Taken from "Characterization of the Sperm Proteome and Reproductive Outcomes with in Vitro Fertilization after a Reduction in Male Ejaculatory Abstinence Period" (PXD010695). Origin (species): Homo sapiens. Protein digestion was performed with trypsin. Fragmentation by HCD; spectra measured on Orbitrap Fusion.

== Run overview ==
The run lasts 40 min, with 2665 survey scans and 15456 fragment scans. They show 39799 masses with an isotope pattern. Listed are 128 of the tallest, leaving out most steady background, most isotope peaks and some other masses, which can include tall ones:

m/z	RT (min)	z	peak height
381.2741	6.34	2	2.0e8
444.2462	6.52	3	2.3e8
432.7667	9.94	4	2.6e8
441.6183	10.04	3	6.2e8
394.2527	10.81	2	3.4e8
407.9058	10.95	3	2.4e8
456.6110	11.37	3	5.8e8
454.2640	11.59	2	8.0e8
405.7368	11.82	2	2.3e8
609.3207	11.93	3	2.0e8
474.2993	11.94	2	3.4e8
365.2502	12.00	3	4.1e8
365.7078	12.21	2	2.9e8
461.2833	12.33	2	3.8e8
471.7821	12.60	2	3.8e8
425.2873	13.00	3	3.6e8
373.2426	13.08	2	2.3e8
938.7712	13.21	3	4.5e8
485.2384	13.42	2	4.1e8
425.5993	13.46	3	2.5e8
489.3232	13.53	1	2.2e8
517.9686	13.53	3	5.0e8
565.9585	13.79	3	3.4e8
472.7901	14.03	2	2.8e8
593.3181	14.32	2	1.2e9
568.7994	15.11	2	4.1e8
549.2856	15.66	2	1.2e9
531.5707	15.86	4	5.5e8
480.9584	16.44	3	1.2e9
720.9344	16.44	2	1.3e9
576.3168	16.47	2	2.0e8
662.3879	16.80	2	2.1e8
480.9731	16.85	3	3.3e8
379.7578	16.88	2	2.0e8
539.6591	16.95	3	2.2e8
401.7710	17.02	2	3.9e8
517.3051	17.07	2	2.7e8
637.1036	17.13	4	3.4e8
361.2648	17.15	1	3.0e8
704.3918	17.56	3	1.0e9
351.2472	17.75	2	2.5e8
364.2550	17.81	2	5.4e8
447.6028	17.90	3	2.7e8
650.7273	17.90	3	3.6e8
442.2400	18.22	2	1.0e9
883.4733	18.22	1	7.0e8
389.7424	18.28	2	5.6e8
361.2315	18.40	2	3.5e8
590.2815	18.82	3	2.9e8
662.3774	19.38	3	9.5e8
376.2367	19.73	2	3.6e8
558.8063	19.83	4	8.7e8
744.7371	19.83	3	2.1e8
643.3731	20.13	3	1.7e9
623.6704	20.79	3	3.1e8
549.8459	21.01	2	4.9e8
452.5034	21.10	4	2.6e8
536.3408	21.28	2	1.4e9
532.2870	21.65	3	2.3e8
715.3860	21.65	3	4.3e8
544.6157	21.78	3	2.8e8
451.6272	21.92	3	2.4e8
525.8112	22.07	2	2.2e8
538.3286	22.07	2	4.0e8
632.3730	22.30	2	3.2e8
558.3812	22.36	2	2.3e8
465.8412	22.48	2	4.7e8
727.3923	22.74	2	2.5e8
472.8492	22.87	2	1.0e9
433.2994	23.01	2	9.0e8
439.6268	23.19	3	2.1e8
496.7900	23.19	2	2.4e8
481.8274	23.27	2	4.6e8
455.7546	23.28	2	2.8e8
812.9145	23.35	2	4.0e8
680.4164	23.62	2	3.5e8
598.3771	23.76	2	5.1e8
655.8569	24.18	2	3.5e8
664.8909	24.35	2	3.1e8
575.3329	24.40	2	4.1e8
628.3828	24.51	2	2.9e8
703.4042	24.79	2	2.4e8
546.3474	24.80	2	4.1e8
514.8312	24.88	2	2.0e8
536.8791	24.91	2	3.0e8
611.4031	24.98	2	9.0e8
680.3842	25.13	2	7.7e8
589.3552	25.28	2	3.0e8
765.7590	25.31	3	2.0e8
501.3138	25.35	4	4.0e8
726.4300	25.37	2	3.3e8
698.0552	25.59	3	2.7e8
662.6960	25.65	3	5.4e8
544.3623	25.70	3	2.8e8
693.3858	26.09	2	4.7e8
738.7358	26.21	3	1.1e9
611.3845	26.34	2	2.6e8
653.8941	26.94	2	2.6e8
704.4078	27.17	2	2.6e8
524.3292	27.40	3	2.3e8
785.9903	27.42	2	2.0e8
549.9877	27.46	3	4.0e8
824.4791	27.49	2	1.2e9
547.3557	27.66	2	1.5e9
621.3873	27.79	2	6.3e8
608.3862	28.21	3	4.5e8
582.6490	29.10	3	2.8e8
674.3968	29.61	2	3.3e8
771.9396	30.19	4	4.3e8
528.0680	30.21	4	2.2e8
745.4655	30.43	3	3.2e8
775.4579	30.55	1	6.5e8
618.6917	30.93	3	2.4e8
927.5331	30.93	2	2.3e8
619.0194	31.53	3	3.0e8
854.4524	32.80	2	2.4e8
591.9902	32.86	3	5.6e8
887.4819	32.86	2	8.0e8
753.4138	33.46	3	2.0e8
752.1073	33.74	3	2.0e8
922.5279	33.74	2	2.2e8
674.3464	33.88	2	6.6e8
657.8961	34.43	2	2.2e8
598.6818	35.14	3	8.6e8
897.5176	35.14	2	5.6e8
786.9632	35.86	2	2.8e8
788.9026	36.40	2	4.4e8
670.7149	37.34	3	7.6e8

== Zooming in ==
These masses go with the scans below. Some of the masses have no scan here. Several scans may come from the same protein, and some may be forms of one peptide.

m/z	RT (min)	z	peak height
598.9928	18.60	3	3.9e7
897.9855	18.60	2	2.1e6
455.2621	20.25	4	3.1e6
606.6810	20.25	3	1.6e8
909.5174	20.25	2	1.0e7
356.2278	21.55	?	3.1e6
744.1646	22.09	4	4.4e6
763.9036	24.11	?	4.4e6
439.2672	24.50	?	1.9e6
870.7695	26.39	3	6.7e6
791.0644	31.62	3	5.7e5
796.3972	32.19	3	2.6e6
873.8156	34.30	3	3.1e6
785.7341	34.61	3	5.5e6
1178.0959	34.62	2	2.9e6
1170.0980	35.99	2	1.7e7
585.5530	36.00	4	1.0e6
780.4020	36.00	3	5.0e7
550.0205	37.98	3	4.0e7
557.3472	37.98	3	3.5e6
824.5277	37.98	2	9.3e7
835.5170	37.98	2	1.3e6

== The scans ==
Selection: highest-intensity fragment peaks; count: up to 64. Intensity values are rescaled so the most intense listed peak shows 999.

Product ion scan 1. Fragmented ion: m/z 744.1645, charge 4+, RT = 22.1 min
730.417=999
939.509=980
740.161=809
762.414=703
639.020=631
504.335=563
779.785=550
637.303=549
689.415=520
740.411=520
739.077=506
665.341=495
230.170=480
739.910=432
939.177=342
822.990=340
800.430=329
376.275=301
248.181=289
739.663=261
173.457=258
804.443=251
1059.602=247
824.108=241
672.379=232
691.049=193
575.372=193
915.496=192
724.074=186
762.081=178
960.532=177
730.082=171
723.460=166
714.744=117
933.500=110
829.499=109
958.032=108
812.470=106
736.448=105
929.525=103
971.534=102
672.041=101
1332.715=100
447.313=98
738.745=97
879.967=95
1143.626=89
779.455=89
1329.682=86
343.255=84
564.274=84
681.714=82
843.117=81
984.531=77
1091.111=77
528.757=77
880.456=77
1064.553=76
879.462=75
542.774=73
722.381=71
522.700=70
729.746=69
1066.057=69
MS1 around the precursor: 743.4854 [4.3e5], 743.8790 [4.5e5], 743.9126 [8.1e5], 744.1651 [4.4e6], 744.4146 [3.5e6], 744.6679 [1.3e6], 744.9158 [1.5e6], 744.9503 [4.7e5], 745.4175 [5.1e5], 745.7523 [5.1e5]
Proposed peptide: [+229.1629]-YEN[+0.9840]GK[+229.1629]YDIK[+229.1629]DVGVDNAGAK[+229.1629]
Estimated probability: 0.95
From: Maltose/maltodextrin-binding periplasmic protein (malE, P0AEX9, Escherichia coli)
Matched peaks: 740.161 -> p-NH3(4+) iso1, 762.414 -> b(14)(3+), 639.020 -> b(10)(3+), 504.335 -> y(3), 779.785 -> y(16)(3+), 637.303 -> b(3), 689.415 -> y(5), 740.411 -> p-NH3(4+) iso2, 665.341 -> b(7)(2+), 230.170 -> cleaved tag, 739.910 -> p-NH3(4+), 822.990 -> y(12)(2+), 800.430 -> b(15)(3+), 376.275 -> y(1), 739.663 -> p-H2O(4+), 804.443 -> y(6), 1059.602 -> y(9), 824.108 -> b(16)(3+), 672.379 -> b(11)(3+) iso1, 691.049 -> b(12)(3+), 575.372 -> y(4), 724.074 -> b(13)(3+), 960.532 -> y(8), 958.032 -> b(10)(2+), 672.041 -> b(11)(3+), 447.313 -> y(2), 1329.682 -> b(7), 843.117 -> b(17)(3+)

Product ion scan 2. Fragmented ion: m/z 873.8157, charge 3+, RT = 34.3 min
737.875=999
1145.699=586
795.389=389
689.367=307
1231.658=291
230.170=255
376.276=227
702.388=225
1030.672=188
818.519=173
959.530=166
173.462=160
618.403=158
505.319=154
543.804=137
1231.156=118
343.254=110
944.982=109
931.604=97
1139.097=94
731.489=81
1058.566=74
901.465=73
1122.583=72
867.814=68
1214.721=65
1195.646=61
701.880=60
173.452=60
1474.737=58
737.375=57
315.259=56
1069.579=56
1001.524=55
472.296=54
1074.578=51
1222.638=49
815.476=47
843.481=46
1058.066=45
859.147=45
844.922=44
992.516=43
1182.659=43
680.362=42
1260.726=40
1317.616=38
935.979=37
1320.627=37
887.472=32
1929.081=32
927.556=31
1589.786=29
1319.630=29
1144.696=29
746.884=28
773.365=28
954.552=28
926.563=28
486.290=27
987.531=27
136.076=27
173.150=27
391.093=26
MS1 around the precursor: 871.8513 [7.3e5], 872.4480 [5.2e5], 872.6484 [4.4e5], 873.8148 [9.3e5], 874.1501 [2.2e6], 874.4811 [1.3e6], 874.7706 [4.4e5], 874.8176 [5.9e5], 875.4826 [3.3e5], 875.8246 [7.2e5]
Proposed peptide: [+229.1629]-IETELRDIC[+57.0215]N[+0.9840]DVLSLLEK[+229.1629]
Estimated probability: 0.99
From: 14-3-3 protein zeta/delta (YWHAZ, P63104)
Matched peaks: 737.875 -> b(10)(2+), 1145.699 -> y(8), 795.389 -> b(11)(2+), 230.170 -> cleaved tag, 376.276 -> y(1), 702.388 -> b(4), 1030.672 -> y(7), 818.519 -> y(5), 959.530 -> y(14)(2+), 618.403 -> y(3), 505.319 -> y(2), 543.804 -> b(7)(2+), 343.254 -> b(1), 944.982 -> b(14)(2+), 931.604 -> y(6), 1139.097 -> y(17)(2+), 731.489 -> y(4), 1058.566 -> b(16)(2+) iso1, 901.465 -> b(13)(2+), 1122.583 -> b(17)(2+), 867.814 -> p-H2O(3+), 701.880 -> y(10)-H2O(2+), 1474.737 -> b(10), 315.259 -> a(1), 1069.579 -> b(7)-NH3, 1001.524 -> b(15)(2+), 472.296 -> b(2), 1074.578 -> y(16)(2+), 815.476 -> b(5), 1058.066 -> b(16)(2+), 844.922 -> b(12)(2+), 992.516 -> b(15)-H2O(2+), 1182.659 -> b(8)-NH3, 680.362 -> b(9)(2+), 1260.726 -> y(9), 935.979 -> b(14)-H2O(2+), 954.552 -> b(6)-NH3, 486.290 -> b(6)(2+), 391.093 -> int C[+57.0215]N[+0.9840]D

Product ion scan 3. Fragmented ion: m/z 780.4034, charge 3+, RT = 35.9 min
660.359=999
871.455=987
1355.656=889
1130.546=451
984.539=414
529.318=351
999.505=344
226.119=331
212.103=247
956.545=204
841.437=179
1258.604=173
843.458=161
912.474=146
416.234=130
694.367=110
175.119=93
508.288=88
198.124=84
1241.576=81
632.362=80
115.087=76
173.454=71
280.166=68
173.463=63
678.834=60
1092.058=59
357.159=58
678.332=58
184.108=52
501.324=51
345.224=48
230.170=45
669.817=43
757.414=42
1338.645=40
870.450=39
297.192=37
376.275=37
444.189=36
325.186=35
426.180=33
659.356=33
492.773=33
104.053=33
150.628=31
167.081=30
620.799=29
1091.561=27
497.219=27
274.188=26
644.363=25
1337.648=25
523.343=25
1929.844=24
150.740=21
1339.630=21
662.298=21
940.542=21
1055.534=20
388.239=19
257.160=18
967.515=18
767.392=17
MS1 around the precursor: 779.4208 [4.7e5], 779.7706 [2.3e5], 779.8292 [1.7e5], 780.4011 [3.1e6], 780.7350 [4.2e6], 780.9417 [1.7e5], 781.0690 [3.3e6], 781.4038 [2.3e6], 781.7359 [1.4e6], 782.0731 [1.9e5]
Proposed peptide: [+229.1629]-GEIMPNIPQMSAFWYAVR
Estimated probability: 0.99
From: Maltose/maltodextrin-binding periplasmic protein (malE, P0AEX9, Escherichia coli)
Matched peaks: 660.359 -> b(4), 871.455 -> b(6), 1355.656 -> y(11), 1130.546 -> y(9), 984.539 -> b(7), 529.318 -> b(3), 999.505 -> y(8), 226.119 -> int PQ, 212.103 -> int PN, 956.545 -> a(7), 841.437 -> y(6), 1258.604 -> y(10), 843.458 -> a(6), 912.474 -> y(7), 416.234 -> b(2), 694.367 -> y(5), 175.119 -> y(1), 508.288 -> y(4), 198.124 -> int PQ-CO, 1241.576 -> y(10)-NH3, 632.362 -> a(4), 678.834 -> y(11)(2+) iso1, 357.159 -> int PQM, 678.332 -> y(11)(2+), 184.108 -> int PN-CO, 501.324 -> a(3), 345.224 -> y(3), 230.170 -> cleaved tag, 669.817 -> y(11)-NH3(2+), 757.414 -> b(5), 1338.645 -> y(11)-H2O iso1, 444.189 -> int PQMS, 325.186 -> int PNI, 104.053 -> M immonium, 620.799 -> y(10)-H2O(2+), 497.219 -> int FWY, 274.188 -> y(2), 1337.648 -> y(11)-H2O, 662.298 -> int PQMSAF, 388.239 -> a(2), 257.160 -> y(2)-NH3, 967.515 -> b(7)-NH3

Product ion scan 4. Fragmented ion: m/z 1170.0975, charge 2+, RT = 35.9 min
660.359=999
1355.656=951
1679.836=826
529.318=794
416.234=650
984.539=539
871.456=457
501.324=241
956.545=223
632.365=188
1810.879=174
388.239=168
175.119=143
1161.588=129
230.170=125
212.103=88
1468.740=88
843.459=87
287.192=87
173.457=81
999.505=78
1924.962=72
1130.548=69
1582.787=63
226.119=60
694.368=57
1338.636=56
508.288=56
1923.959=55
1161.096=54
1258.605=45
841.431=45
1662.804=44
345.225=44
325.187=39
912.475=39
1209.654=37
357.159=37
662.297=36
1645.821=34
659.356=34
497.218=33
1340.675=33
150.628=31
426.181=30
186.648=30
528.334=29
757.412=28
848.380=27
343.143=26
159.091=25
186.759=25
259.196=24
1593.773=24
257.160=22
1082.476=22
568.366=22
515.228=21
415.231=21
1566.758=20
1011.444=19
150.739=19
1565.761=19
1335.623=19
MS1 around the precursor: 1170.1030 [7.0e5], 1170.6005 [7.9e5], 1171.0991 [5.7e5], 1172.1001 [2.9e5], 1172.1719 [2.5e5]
Same neutral mass as scan 3, in a different charge state and at about the same time. The peaks in common include scan 3's y(4), y(5), y(6), y(7), y(8), y(9), y(10) and y(11).
Proposed peptide: [+229.1629]-GEIMPNIPQMSAFWYAVR
Estimated probability: 0.99
From: Maltose/maltodextrin-binding periplasmic protein (malE, P0AEX9, Escherichia coli)
Matched peaks: 660.359 -> b(4), 1355.656 -> y(11), 1679.836 -> y(14), 529.318 -> b(3), 416.234 -> b(2), 984.539 -> b(7), 871.456 -> b(6), 501.324 -> a(3), 956.545 -> a(7), 632.365 -> a(4), 1810.879 -> y(15), 388.239 -> a(2), 175.119 -> y(1), 1161.588 -> p-NH3(2+), 230.170 -> cleaved tag, 212.103 -> int PN, 1468.740 -> y(12), 843.459 -> a(6), 287.192 -> b(1), 999.505 -> y(8), 1924.962 -> y(16) iso1, 1130.548 -> y(9), 1582.787 -> y(13), 226.119 -> int PQ, 694.368 -> y(5), 1338.636 -> y(11)-NH3, 508.288 -> y(4), 1923.959 -> y(16), 1161.096 -> p-H2O(2+), 1258.605 -> y(10), 841.431 -> y(6), 1662.804 -> y(14)-NH3, 345.225 -> y(3), 325.187 -> int PNI, 912.475 -> y(7), 1209.654 -> b(9), 357.159 -> int PQM, 662.297 -> int PQMSAF, 1645.821 -> b(13), 497.218 -> int FWY, 757.412 -> b(5), 343.143 -> int MPN, 159.091 -> W immonium, 259.196 -> a(1), 257.160 -> y(2)-NH3, 515.228 -> int PQMSA, 1566.758 -> y(13)-NH3 iso1, 1565.761 -> y(13)-NH3

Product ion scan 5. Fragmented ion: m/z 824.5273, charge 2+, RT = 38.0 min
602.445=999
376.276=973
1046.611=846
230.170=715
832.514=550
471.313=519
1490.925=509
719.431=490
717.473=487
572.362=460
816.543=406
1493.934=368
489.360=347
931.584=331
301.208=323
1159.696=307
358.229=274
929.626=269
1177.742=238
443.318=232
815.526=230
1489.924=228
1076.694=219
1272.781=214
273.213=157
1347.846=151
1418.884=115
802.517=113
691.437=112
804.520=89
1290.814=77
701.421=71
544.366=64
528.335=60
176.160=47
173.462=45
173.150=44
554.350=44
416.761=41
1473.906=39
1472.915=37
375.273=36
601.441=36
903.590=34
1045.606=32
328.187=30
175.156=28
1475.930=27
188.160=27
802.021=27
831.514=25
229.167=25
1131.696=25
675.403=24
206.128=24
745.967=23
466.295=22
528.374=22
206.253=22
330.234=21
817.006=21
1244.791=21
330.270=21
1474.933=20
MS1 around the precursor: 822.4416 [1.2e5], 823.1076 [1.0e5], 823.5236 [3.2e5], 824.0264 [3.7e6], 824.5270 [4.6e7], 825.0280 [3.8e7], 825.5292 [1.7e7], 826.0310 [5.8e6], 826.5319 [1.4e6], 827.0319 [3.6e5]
Proposed peptide: [+229.1629]-AGLTFLVDLIK[+229.1629]
Estimated probability: 0.99
From: Maltose/maltodextrin-binding periplasmic protein (malE, P0AEX9, Escherichia coli)
Matched peaks: 602.445 -> y(3), 376.276 -> y(1), 1046.611 -> b(8), 230.170 -> cleaved tag, 832.514 -> b(6), 471.313 -> b(3), 719.431 -> b(5), 717.473 -> y(4), 572.362 -> b(4), 816.543 -> y(5), 489.360 -> y(2), 931.584 -> b(7), 301.208 -> b(1), 1159.696 -> b(9), 358.229 -> b(2), 929.626 -> y(6), 1177.742 -> y(8), 443.318 -> a(3), 815.526 -> p-H2O(2+), 1076.694 -> y(7), 1272.781 -> b(10), 273.213 -> a(1), 1347.846 -> y(10), 691.437 -> a(5), 804.520 -> a(6), 701.421 -> b(5)-H2O, 544.366 -> a(4), 554.350 -> b(4)-H2O, 903.590 -> a(7), 328.187 -> int LVD, 1131.696 -> a(9), 330.234 -> a(2), 1244.791 -> a(10)

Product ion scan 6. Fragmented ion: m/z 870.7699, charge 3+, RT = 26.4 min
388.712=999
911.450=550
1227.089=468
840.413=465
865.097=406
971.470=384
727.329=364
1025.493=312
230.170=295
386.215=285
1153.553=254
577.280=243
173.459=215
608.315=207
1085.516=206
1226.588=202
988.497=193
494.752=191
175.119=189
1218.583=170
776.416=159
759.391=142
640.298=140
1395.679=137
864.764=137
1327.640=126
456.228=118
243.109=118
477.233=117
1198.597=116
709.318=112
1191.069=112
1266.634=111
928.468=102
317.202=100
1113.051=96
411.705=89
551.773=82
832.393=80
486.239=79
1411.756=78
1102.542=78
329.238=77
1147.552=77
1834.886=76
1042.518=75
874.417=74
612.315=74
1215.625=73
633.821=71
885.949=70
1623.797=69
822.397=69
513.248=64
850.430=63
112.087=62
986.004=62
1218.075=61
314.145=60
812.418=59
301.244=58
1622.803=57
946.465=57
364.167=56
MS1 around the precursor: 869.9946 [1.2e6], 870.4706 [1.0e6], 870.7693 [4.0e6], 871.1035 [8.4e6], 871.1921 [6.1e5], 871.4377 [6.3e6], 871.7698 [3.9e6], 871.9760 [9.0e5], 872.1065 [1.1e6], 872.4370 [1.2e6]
Proposed peptide: [+229.1629]-SC[+57.0215]YSLANQLELNPDFSRPNR
Estimated probability: 0.99
From: Glycogen debranching enzyme (AGL, P35573)
Matched peaks: 388.712 -> y(6)(2+), 911.450 -> b(6), 840.413 -> b(5), 865.097 -> p-NH3(3+), 971.470 -> y(8)-NH3, 727.329 -> b(4), 1025.493 -> b(7), 230.170 -> cleaved tag, 386.215 -> y(3), 1153.553 -> b(8), 608.315 -> y(10)(2+), 1085.516 -> y(9)-NH3, 988.497 -> y(8), 494.752 -> y(8)(2+), 175.119 -> y(1), 776.416 -> y(6), 759.391 -> y(6)-NH3, 640.298 -> b(3), 1395.679 -> b(10), 864.764 -> p-H2O(3+), 1327.640 -> y(11)-NH3, 243.109 -> int NQ, 477.233 -> b(2), 1198.597 -> y(10)-NH3, 709.318 -> b(4)-H2O, 1266.634 -> b(9), 317.202 -> b(1), 1113.051 -> b(17)(2+), 551.773 -> y(9)(2+), 486.239 -> y(8)-NH3(2+), 1102.542 -> y(9), 1147.552 -> y(19)(2+), 1834.886 -> b(14), 874.417 -> y(7)-NH3, 1215.625 -> y(10), 885.949 -> y(15)(2+), 1623.797 -> b(12) iso1, 822.397 -> b(5)-H2O, 850.430 -> y(14)(2+), 112.087 -> R-NH3 immonium, 986.004 -> y(17)(2+), 314.145 -> int ANQ, 812.418 -> a(5), 1622.803 -> b(12)

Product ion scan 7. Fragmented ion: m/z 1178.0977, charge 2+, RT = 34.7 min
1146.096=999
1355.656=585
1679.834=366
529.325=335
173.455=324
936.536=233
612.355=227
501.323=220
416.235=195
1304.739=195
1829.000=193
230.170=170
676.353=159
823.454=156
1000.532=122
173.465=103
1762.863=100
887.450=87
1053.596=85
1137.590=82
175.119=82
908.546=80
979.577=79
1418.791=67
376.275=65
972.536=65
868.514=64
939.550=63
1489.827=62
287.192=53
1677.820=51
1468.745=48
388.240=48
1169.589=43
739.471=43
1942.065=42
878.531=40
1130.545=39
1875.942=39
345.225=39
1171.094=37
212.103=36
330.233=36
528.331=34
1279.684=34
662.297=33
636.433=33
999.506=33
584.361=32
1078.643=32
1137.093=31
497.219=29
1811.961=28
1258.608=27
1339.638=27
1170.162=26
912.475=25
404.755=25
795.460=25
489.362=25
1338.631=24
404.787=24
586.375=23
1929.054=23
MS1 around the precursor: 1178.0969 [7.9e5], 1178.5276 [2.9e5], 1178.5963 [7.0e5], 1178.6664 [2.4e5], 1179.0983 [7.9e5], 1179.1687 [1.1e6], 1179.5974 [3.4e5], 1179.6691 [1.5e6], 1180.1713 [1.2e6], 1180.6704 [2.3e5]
Compared with scan 3, the neutral mass is about 15.99 Da heavier. Recurring here: scan 3's b(2), y(1), y(3), y(7), y(8), y(9), y(10) and y(11). Shifted by that mass: that scan's b(4) to 676.353, b(6) to 887.450, b(7) to 1000.532.
Proposed peptide: [+229.1629]-GEIM[+15.9949]PNIPQMSAFWYAVR
Estimated probability: 0.99
From: Maltose/maltodextrin-binding periplasmic protein (malE, P0AEX9, Escherichia coli)
Matched peaks: 1146.096 -> p-CH4SO(2+), 1355.656 -> y(11), 1679.834 -> y(14), 936.536 -> b(7)-CH4SO, 612.355 -> b(4)-CH4SO, 501.323 -> a(3), 416.235 -> b(2), 230.170 -> cleaved tag, 676.353 -> b(4), 823.454 -> b(6)-CH4SO, 1000.532 -> b(7), 887.450 -> b(6), 175.119 -> y(1), 972.536 -> a(7), 287.192 -> b(1), 1468.745 -> y(12), 388.240 -> a(2), 1169.589 -> p-NH3(2+), 1130.545 -> y(9), 345.225 -> y(3), 662.297 -> int PQMSAF, 999.506 -> y(8), 497.219 -> int FWY, 1258.608 -> y(10), 1339.638 -> y(11)-NH3 iso1, 912.475 -> y(7), 1338.631 -> y(11)-NH3

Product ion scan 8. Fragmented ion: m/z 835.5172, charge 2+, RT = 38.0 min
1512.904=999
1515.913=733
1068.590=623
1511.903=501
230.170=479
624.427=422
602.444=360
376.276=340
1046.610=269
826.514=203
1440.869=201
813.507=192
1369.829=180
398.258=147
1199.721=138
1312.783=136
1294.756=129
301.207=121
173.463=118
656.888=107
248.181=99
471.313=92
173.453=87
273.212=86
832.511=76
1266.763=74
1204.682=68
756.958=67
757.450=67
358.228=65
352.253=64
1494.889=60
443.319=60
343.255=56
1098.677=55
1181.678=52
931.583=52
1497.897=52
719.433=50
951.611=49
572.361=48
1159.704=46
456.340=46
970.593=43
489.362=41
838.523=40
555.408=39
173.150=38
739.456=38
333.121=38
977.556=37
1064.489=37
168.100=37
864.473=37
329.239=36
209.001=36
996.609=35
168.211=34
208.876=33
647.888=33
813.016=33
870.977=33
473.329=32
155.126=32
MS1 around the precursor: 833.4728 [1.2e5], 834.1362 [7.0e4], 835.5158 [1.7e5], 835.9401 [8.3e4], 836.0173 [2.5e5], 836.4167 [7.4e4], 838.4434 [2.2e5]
Against scan 5, this peptide measures about 21.98 Da heavier. The peaks in common include scan 5's b(3), b(4), b(5), b(6), b(7), y(1), y(2) and y(3). Shifted by that mass: that scan's b(8) to 1068.590, b(9) to 1181.678, b(10) to 1294.756, y(4) to 739.456, y(5) to 838.523.
Proposed peptide: [+229.1629]-AGLTFLVDLIK[+229.1629] with a sodium ion in place of a proton (+21.982 Da); the site is not settled
Estimated probability: 0.90
From: Maltose/maltodextrin-binding periplasmic protein (malE, P0AEX9, Escherichia coli)
Matched peaks: 1068.590 -> b(8), 230.170 -> cleaved tag, 602.444 -> y(3), 376.276 -> y(1), 826.514 -> p-H2O(2+), 1369.829 -> y(10), 1199.721 -> y(8), 1294.756 -> b(10), 301.207 -> b(1), 471.313 -> b(3), 273.212 -> a(1), 832.511 -> b(6), 1266.763 -> a(10), 358.228 -> b(2), 443.319 -> a(3), 1098.677 -> y(7), 1181.678 -> b(9), 931.583 -> b(7), 719.433 -> b(5), 951.611 -> y(6), 572.361 -> b(4), 489.362 -> y(2), 838.523 -> y(5), 739.456 -> y(4)

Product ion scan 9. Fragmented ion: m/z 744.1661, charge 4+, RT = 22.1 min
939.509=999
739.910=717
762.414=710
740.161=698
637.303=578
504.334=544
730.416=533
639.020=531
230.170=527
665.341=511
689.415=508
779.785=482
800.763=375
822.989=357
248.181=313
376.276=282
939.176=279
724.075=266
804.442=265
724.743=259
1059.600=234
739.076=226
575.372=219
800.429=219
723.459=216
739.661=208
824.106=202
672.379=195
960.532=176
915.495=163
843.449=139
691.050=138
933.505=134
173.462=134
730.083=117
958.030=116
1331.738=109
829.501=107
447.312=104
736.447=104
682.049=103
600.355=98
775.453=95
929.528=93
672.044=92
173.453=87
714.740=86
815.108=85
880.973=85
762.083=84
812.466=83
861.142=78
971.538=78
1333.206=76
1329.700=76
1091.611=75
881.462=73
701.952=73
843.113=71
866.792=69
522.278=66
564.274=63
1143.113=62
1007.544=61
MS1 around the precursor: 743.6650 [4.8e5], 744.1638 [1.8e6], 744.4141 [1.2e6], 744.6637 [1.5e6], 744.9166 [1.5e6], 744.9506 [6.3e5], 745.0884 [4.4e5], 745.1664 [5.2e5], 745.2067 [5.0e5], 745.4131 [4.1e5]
Same precursor as scan 1 and at about the same time. Recurring here: scan 1's y(3), y(4), y(5), y(6), y(8), y(9), y(12)(2+) and y(16)(3+).
Proposed peptide: [+229.1629]-YEN[+0.9840]GK[+229.1629]YDIK[+229.1629]DVGVDNAGAK[+229.1629]
Estimated probability: 0.98
From: Maltose/maltodextrin-binding periplasmic protein (malE, P0AEX9, Escherichia coli)
Matched peaks: 739.910 -> p-NH3(4+), 762.414 -> b(14)(3+), 740.161 -> p-NH3(4+) iso1, 637.303 -> b(3), 504.334 -> y(3), 639.020 -> b(10)(3+), 230.170 -> cleaved tag, 665.341 -> b(7)(2+), 689.415 -> y(5), 779.785 -> y(16)(3+), 800.763 -> b(15)(3+) iso1, 822.989 -> y(12)(2+), 376.276 -> y(1), 724.075 -> b(13)(3+), 804.442 -> y(6), 1059.600 -> y(9), 575.372 -> y(4), 800.429 -> b(15)(3+), 739.661 -> p-H2O(4+), 824.106 -> b(16)(3+), 672.379 -> b(11)(3+) iso1, 960.532 -> y(8), 843.449 -> b(17)(3+) iso1, 691.050 -> b(12)(3+), 958.030 -> b(10)(2+), 447.312 -> y(2), 672.044 -> b(11)(3+), 861.142 -> y(18)(3+), 843.113 -> b(17)(3+), 866.792 -> b(18)(3+), 522.278 -> b(2), 1143.113 -> b(14)(2+)

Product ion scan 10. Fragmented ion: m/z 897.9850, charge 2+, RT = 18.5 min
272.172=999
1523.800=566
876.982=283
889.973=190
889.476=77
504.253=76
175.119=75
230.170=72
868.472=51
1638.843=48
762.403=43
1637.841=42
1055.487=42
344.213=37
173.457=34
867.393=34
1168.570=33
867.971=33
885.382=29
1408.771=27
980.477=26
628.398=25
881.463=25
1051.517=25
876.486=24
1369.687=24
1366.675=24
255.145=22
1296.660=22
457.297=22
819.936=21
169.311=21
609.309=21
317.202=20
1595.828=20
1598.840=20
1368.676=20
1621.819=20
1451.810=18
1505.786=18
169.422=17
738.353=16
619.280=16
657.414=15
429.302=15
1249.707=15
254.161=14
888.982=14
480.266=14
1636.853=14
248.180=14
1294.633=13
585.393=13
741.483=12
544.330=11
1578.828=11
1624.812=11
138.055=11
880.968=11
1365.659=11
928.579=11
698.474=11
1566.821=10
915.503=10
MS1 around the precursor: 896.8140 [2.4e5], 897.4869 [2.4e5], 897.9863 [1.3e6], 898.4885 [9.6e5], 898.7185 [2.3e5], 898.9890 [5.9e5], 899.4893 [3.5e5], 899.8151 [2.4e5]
Proposed peptide: [+229.1629]-SYEEELAK[+229.1629]DPR
Estimated probability: 0.99
From: Maltose/maltodextrin-binding periplasmic protein (malE, P0AEX9, Escherichia coli)
Matched peaks: 272.172 -> y(2), 1523.800 -> b(9), 889.476 -> p-NH3(2+), 175.119 -> y(1), 230.170 -> cleaved tag, 762.403 -> b(9)(2+), 867.393 -> b(5), 1408.771 -> b(8), 980.477 -> b(6), 1051.517 -> b(7), 255.145 -> y(2)-NH3, 609.309 -> b(3), 317.202 -> b(1), 1505.786 -> b(9)-H2O, 738.353 -> b(4), 657.414 -> int LAK[+229.1629]D, 429.302 -> int AK[+229.1629], 254.161 -> y(2)-H2O, 888.982 -> p-H2O(2+), 480.266 -> b(2), 544.330 -> int AK[+229.1629]D, 928.579 -> y(6)

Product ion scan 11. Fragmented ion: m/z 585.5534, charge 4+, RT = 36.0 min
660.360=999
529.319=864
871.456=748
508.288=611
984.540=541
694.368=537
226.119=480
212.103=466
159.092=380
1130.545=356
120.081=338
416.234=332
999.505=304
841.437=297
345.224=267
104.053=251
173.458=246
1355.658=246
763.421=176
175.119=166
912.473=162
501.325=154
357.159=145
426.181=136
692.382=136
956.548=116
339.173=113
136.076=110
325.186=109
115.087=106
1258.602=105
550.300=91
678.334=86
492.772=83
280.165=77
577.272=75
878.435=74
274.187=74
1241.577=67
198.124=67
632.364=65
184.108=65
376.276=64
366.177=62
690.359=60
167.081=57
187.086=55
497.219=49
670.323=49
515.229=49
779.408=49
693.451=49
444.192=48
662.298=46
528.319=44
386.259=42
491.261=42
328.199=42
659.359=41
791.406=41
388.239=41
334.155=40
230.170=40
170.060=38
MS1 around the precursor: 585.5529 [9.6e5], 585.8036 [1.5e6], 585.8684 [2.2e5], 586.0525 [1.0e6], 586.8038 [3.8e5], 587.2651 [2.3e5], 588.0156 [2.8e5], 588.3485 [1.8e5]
The same neutral mass as scan 3, at another charge and at about the same time. Recurring here: scan 3's y(5), y(6), y(7), y(8), y(9), y(10), y(11) and y(11)(2+).
Proposed peptide: [+229.1629]-GEIMPNIPQMSAFWYAVR
Estimated probability: 0.99
From: Maltose/maltodextrin-binding periplasmic protein (malE, P0AEX9, Escherichia coli)
Matched peaks: 660.360 -> b(4), 529.319 -> b(3), 871.456 -> b(6), 508.288 -> y(4), 984.540 -> b(7), 694.368 -> y(5), 226.119 -> int PQ, 212.103 -> int PN, 159.092 -> W immonium, 1130.545 -> y(9), 120.081 -> F immonium, 416.234 -> b(2), 999.505 -> y(8), 841.437 -> y(6), 345.224 -> y(3), 104.053 -> M immonium, 1355.658 -> y(11), 175.119 -> y(1), 912.473 -> y(7), 501.325 -> a(3), 357.159 -> int PQM, 956.548 -> a(7), 339.173 -> y(5)-NH3(2+), 136.076 -> Y immonium, 325.186 -> int PNI, 1258.602 -> y(10), 550.300 -> int PNIPQ, 678.334 -> y(11)(2+), 274.187 -> y(2), 1241.577 -> y(10)-NH3, 198.124 -> int PQ-CO, 632.364 -> a(4), 184.108 -> int PN-CO, 497.219 -> int FWY, 515.229 -> int PQMSA, 444.192 -> int PQMS, 662.298 -> int PQMSAF, 491.261 -> y(4)-NH3, 328.199 -> y(3)-NH3, 388.239 -> a(2), 334.155 -> int FW, 230.170 -> cleaved tag

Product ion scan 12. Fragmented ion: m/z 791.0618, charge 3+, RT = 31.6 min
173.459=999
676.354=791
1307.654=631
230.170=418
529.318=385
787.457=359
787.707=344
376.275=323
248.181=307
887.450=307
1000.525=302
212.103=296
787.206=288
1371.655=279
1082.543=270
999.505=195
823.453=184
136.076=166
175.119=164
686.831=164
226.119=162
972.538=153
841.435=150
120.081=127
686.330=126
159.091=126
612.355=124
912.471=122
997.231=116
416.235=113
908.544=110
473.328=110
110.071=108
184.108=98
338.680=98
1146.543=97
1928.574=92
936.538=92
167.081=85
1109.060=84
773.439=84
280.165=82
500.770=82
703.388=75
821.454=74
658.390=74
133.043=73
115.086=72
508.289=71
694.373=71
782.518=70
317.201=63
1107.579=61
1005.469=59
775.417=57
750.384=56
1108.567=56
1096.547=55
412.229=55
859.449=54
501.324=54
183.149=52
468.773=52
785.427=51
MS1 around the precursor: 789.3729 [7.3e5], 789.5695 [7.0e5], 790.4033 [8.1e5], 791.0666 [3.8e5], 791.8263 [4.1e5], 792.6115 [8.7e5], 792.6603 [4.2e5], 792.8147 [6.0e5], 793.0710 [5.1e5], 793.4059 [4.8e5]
Against scan 7, this peptide measures about 15.98 Da heavier. Recurring here: scan 7's b(2), b(4), b(6), b(7), y(1), y(7) and y(8). Shifted by that mass: scan 7's y(9) to 1146.543, y(11) to 1371.655.
Proposed peptide: [+229.1629]-GEIM[+15.9949]PNIPQM[+15.9949]SAFWYAVR
Estimated probability: 0.99
From: Maltose/maltodextrin-binding periplasmic protein (malE, P0AEX9, Escherichia coli)
Matched peaks: 676.354 -> b(4), 1307.654 -> y(11)-CH4SO, 230.170 -> cleaved tag, 529.318 -> b(3), 887.450 -> b(6), 1000.525 -> b(7), 1371.655 -> y(11), 1082.543 -> y(9)-CH4SO, 999.505 -> y(8), 823.453 -> b(6)-CH4SO, 136.076 -> Y immonium, 175.119 -> y(1), 686.831 -> y(11)(2+) iso1, 972.538 -> a(7), 841.435 -> y(6), 120.081 -> F immonium, 686.330 -> y(11)(2+), 159.091 -> W immonium, 612.355 -> b(4)-CH4SO, 912.471 -> y(7), 416.235 -> b(2), 1146.543 -> y(9), 936.538 -> b(7)-CH4SO, 508.289 -> y(4), 694.373 -> y(5), 859.449 -> a(6), 501.324 -> a(3)

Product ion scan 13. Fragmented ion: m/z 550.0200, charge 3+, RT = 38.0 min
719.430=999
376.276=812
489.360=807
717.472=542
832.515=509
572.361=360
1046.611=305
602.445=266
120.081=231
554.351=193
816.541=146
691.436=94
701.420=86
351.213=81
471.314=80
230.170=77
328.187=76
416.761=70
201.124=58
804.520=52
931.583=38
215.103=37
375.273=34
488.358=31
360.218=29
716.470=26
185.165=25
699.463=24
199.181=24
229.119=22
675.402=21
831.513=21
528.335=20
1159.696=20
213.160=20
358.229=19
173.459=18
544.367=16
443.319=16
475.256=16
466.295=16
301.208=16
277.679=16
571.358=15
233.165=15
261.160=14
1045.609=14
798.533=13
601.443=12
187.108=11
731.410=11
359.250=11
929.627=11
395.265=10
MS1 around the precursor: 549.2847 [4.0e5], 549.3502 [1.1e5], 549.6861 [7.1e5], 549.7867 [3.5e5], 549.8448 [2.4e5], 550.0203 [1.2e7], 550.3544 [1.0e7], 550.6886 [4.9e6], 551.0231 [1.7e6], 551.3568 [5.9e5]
Same neutral mass as scan 5, at another charge and at about the same time. Recurring here: that scan's b(8), b(9), y(1), y(2), y(3), y(4), y(5) and y(6).
Proposed peptide: [+229.1629]-AGLTFLVDLIK[+229.1629]
Estimated probability: 0.99
From: Maltose/maltodextrin-binding periplasmic protein (malE, P0AEX9, Escherichia coli)
Matched peaks: 719.430 -> b(5), 376.276 -> y(1), 489.360 -> y(2), 717.472 -> y(4), 832.515 -> b(6), 572.361 -> b(4), 1046.611 -> b(8), 602.445 -> y(3), 120.081 -> F immonium, 554.351 -> b(4)-H2O, 816.541 -> y(5), 691.436 -> a(5), 701.420 -> b(5)-H2O, 471.314 -> b(3), 230.170 -> cleaved tag, 328.187 -> int LVD, 201.124 -> int DL-CO, 804.520 -> a(6), 931.583 -> b(7), 215.103 -> int VD, 185.165 -> int LV-CO, 699.463 -> y(4)-H2O, 229.119 -> int DL, 1159.696 -> b(9), 213.160 -> int LV, 358.229 -> b(2), 544.367 -> a(4), 443.319 -> a(3), 475.256 -> int FLVD, 301.208 -> b(1), 233.165 -> int FL-CO, 261.160 -> int FL, 798.533 -> y(5)-H2O, 187.108 -> int VD-CO, 359.250 -> y(1)-NH3, 929.627 -> y(6)

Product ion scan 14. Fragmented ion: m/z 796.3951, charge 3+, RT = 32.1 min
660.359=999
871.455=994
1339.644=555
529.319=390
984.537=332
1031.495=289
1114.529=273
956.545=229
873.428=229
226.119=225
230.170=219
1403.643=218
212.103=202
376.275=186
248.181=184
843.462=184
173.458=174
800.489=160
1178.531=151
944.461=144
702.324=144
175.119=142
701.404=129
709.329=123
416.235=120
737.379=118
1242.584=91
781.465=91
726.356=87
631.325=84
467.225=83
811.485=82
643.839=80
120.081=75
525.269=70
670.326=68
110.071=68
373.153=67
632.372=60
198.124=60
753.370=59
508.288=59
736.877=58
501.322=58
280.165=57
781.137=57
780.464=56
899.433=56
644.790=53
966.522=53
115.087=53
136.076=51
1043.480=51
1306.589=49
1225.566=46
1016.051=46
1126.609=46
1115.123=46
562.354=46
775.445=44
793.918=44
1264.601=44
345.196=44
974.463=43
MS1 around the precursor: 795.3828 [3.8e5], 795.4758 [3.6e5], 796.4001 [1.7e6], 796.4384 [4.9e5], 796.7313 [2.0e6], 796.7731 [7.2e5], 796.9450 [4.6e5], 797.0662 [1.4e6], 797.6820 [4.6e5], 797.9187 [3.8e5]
Against scan 12, this peptide measures about 16.00 Da heavier. Shared peaks include scan 12's b(2), b(3), y(1) and y(4).
Proposed peptide: [+229.1629]-GEIMPNIPQM[+15.9949]SAFW[+31.9898]YAVR
Estimated probability: 0.90
From: Maltose/maltodextrin-binding periplasmic protein (malE, P0AEX9, Escherichia coli)
Matched peaks: 660.359 -> b(4), 871.455 -> b(6), 1339.644 -> y(11)-CH4SO, 529.319 -> b(3), 984.537 -> b(7), 1031.495 -> y(8), 1114.529 -> y(9)-CH4SO, 956.545 -> a(7), 873.428 -> y(6), 226.119 -> int PQ, 230.170 -> cleaved tag, 1403.643 -> y(11), 212.103 -> int PN, 843.462 -> a(6), 1178.531 -> y(9), 944.461 -> y(7), 702.324 -> y(11)(2+), 175.119 -> y(1), 709.329 -> y(5)-NH3, 416.235 -> b(2), 1242.584 -> y(10)-CH4SO, 726.356 -> y(5), 120.081 -> F immonium, 670.326 -> y(11)-CH4SO(2+), 373.153 -> int PQM[+15.9949], 198.124 -> int PQ-CO, 508.288 -> y(4), 501.322 -> a(3), 644.790 -> y(10)-H2O(2+), 966.522 -> b(7)-H2O, 136.076 -> Y immonium, 1306.589 -> y(10)

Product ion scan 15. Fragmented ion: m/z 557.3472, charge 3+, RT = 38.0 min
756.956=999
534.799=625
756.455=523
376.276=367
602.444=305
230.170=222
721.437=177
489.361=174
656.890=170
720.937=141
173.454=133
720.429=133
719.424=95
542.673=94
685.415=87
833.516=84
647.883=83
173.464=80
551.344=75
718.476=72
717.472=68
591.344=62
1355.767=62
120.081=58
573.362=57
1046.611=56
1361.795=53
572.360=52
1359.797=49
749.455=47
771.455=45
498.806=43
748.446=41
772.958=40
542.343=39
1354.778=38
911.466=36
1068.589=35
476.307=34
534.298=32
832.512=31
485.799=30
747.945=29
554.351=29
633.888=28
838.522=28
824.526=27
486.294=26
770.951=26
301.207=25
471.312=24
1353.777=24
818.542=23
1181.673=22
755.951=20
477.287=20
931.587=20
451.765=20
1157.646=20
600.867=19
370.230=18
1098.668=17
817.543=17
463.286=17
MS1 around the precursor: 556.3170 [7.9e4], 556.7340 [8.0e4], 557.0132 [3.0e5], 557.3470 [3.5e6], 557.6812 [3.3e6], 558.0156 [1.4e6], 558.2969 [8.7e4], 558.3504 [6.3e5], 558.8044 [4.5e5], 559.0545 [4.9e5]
The same neutral mass as scan 8, in a different charge state and at about the same time. The peaks in common include scan 8's b(7), b(8), b(9), y(1), y(2), y(3), y(5) and y(7).
Proposed peptide: [+229.1629]-AGLTFLVDLIK[+229.1629] plus a sodium ion in place of a proton (+21.982 Da), site not determined
Estimated probability: 0.90
From: Maltose/maltodextrin-binding periplasmic protein (malE, P0AEX9, Escherichia coli)
Matched peaks: 376.276 -> y(1), 602.444 -> y(3), 230.170 -> cleaved tag, 721.437 -> y(4)-H2O, 489.361 -> y(2), 719.424 -> b(5), 685.415 -> y(10)(2+), 551.344 -> p-H2O(3+), 120.081 -> F immonium, 572.360 -> b(4), 1068.589 -> b(8), 476.307 -> y(6)(2+), 832.512 -> b(6), 554.351 -> b(4)-H2O, 838.522 -> y(5), 301.207 -> b(1), 471.312 -> b(3), 1181.673 -> b(9), 931.587 -> b(7), 370.230 -> y(4)(2+), 1098.668 -> y(7)

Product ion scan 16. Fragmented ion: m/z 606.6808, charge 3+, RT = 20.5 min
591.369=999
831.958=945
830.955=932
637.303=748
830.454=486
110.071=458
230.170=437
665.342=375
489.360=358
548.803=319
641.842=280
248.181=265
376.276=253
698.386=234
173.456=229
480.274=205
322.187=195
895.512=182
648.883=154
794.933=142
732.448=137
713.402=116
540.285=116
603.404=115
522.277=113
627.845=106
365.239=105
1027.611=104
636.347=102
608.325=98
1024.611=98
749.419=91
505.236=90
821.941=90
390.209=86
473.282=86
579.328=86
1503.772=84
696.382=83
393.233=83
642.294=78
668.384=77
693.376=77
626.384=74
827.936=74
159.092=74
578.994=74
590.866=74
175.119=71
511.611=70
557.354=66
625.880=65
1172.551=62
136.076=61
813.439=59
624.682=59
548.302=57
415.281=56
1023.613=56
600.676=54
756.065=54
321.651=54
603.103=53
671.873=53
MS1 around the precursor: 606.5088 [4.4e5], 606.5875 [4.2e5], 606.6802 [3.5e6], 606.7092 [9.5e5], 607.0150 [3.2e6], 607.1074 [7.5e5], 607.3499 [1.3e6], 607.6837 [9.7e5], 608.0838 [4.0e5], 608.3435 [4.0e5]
Relative to scan 1, this peptide measures about 1155.61 Da lighter. Recurring here: scan 1's b(3), b(7)(2+) and y(1).
Proposed peptide: [+229.1629]-YEN[+0.9840]GK[+229.1629]YDIK[+229.1629]
Estimated probability: 0.98
From: Maltose/maltodextrin-binding periplasmic protein (malE, P0AEX9, Escherichia coli)
Matched peaks: 591.369 -> y(6)(2+), 637.303 -> b(3), 230.170 -> cleaved tag, 665.342 -> b(7)(2+), 489.360 -> y(2), 376.276 -> y(1), 648.883 -> y(7)(2+), 713.402 -> y(8)(2+), 522.277 -> b(2), 365.239 -> a(1), 393.233 -> b(1), 693.376 -> int N[+0.9840]GK[+229.1629]Y, 136.076 -> Y immonium, 600.676 -> p-H2O(3+)

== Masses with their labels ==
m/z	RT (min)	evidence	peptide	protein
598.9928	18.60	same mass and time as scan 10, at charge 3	[+229.1629]-SYEEELAK[+229.1629]DPR	malE
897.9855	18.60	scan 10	[+229.1629]-SYEEELAK[+229.1629]DPR	malE
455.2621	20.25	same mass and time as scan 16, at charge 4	[+229.1629]-YEN[+0.9840]GK[+229.1629]YDIK[+229.1629]	malE
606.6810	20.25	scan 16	[+229.1629]-YEN[+0.9840]GK[+229.1629]YDIK[+229.1629]	malE
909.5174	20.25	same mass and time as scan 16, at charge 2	[+229.1629]-YEN[+0.9840]GK[+229.1629]YDIK[+229.1629]	malE
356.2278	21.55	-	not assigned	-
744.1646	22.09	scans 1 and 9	[+229.1629]-YEN[+0.9840]GK[+229.1629]YDIK[+229.1629]DVGVDNAGAK[+229.1629]	malE
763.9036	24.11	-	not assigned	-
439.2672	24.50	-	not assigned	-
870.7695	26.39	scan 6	[+229.1629]-SC[+57.0215]YSLANQLELNPDFSRPNR	AGL
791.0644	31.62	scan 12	[+229.1629]-GEIM[+15.9949]PNIPQM[+15.9949]SAFWYAVR	malE
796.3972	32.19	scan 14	[+229.1629]-GEIMPNIPQM[+15.9949]SAFW[+31.9898]YAVR	malE
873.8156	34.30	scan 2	[+229.1629]-IETELRDIC[+57.0215]N[+0.9840]DVLSLLEK[+229.1629]	YWHAZ
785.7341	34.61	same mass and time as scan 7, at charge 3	[+229.1629]-GEIM[+15.9949]PNIPQMSAFWYAVR	malE
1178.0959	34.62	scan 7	[+229.1629]-GEIM[+15.9949]PNIPQMSAFWYAVR	malE
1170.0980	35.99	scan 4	[+229.1629]-GEIMPNIPQMSAFWYAVR	malE
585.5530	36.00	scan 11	[+229.1629]-GEIMPNIPQMSAFWYAVR	malE
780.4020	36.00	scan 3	[+229.1629]-GEIMPNIPQMSAFWYAVR	malE
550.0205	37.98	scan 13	[+229.1629]-AGLTFLVDLIK[+229.1629]	malE
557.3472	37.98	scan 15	[+229.1629]-AGLTFLVDLIK[+229.1629], carrying a sodium ion in place of a proton (+21.982 Da) at an undetermined site	malE
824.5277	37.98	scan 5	[+229.1629]-AGLTFLVDLIK[+229.1629]	malE
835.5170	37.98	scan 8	[+229.1629]-AGLTFLVDLIK[+229.1629] + a sodium ion in place of a proton (+21.982 Da) (site open)	malE

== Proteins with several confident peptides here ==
- Scans 1, 3, 4, 5, 7, 8, 9, 10, 11, 12, 13, 14, 15 and 16: 5 peptides of Maltose/maltodextrin-binding periplasmic protein (malE, P0AEX9, Escherichia coli). These scans cover residues 197-226, 332-342 and 353-370 of its 396 residues.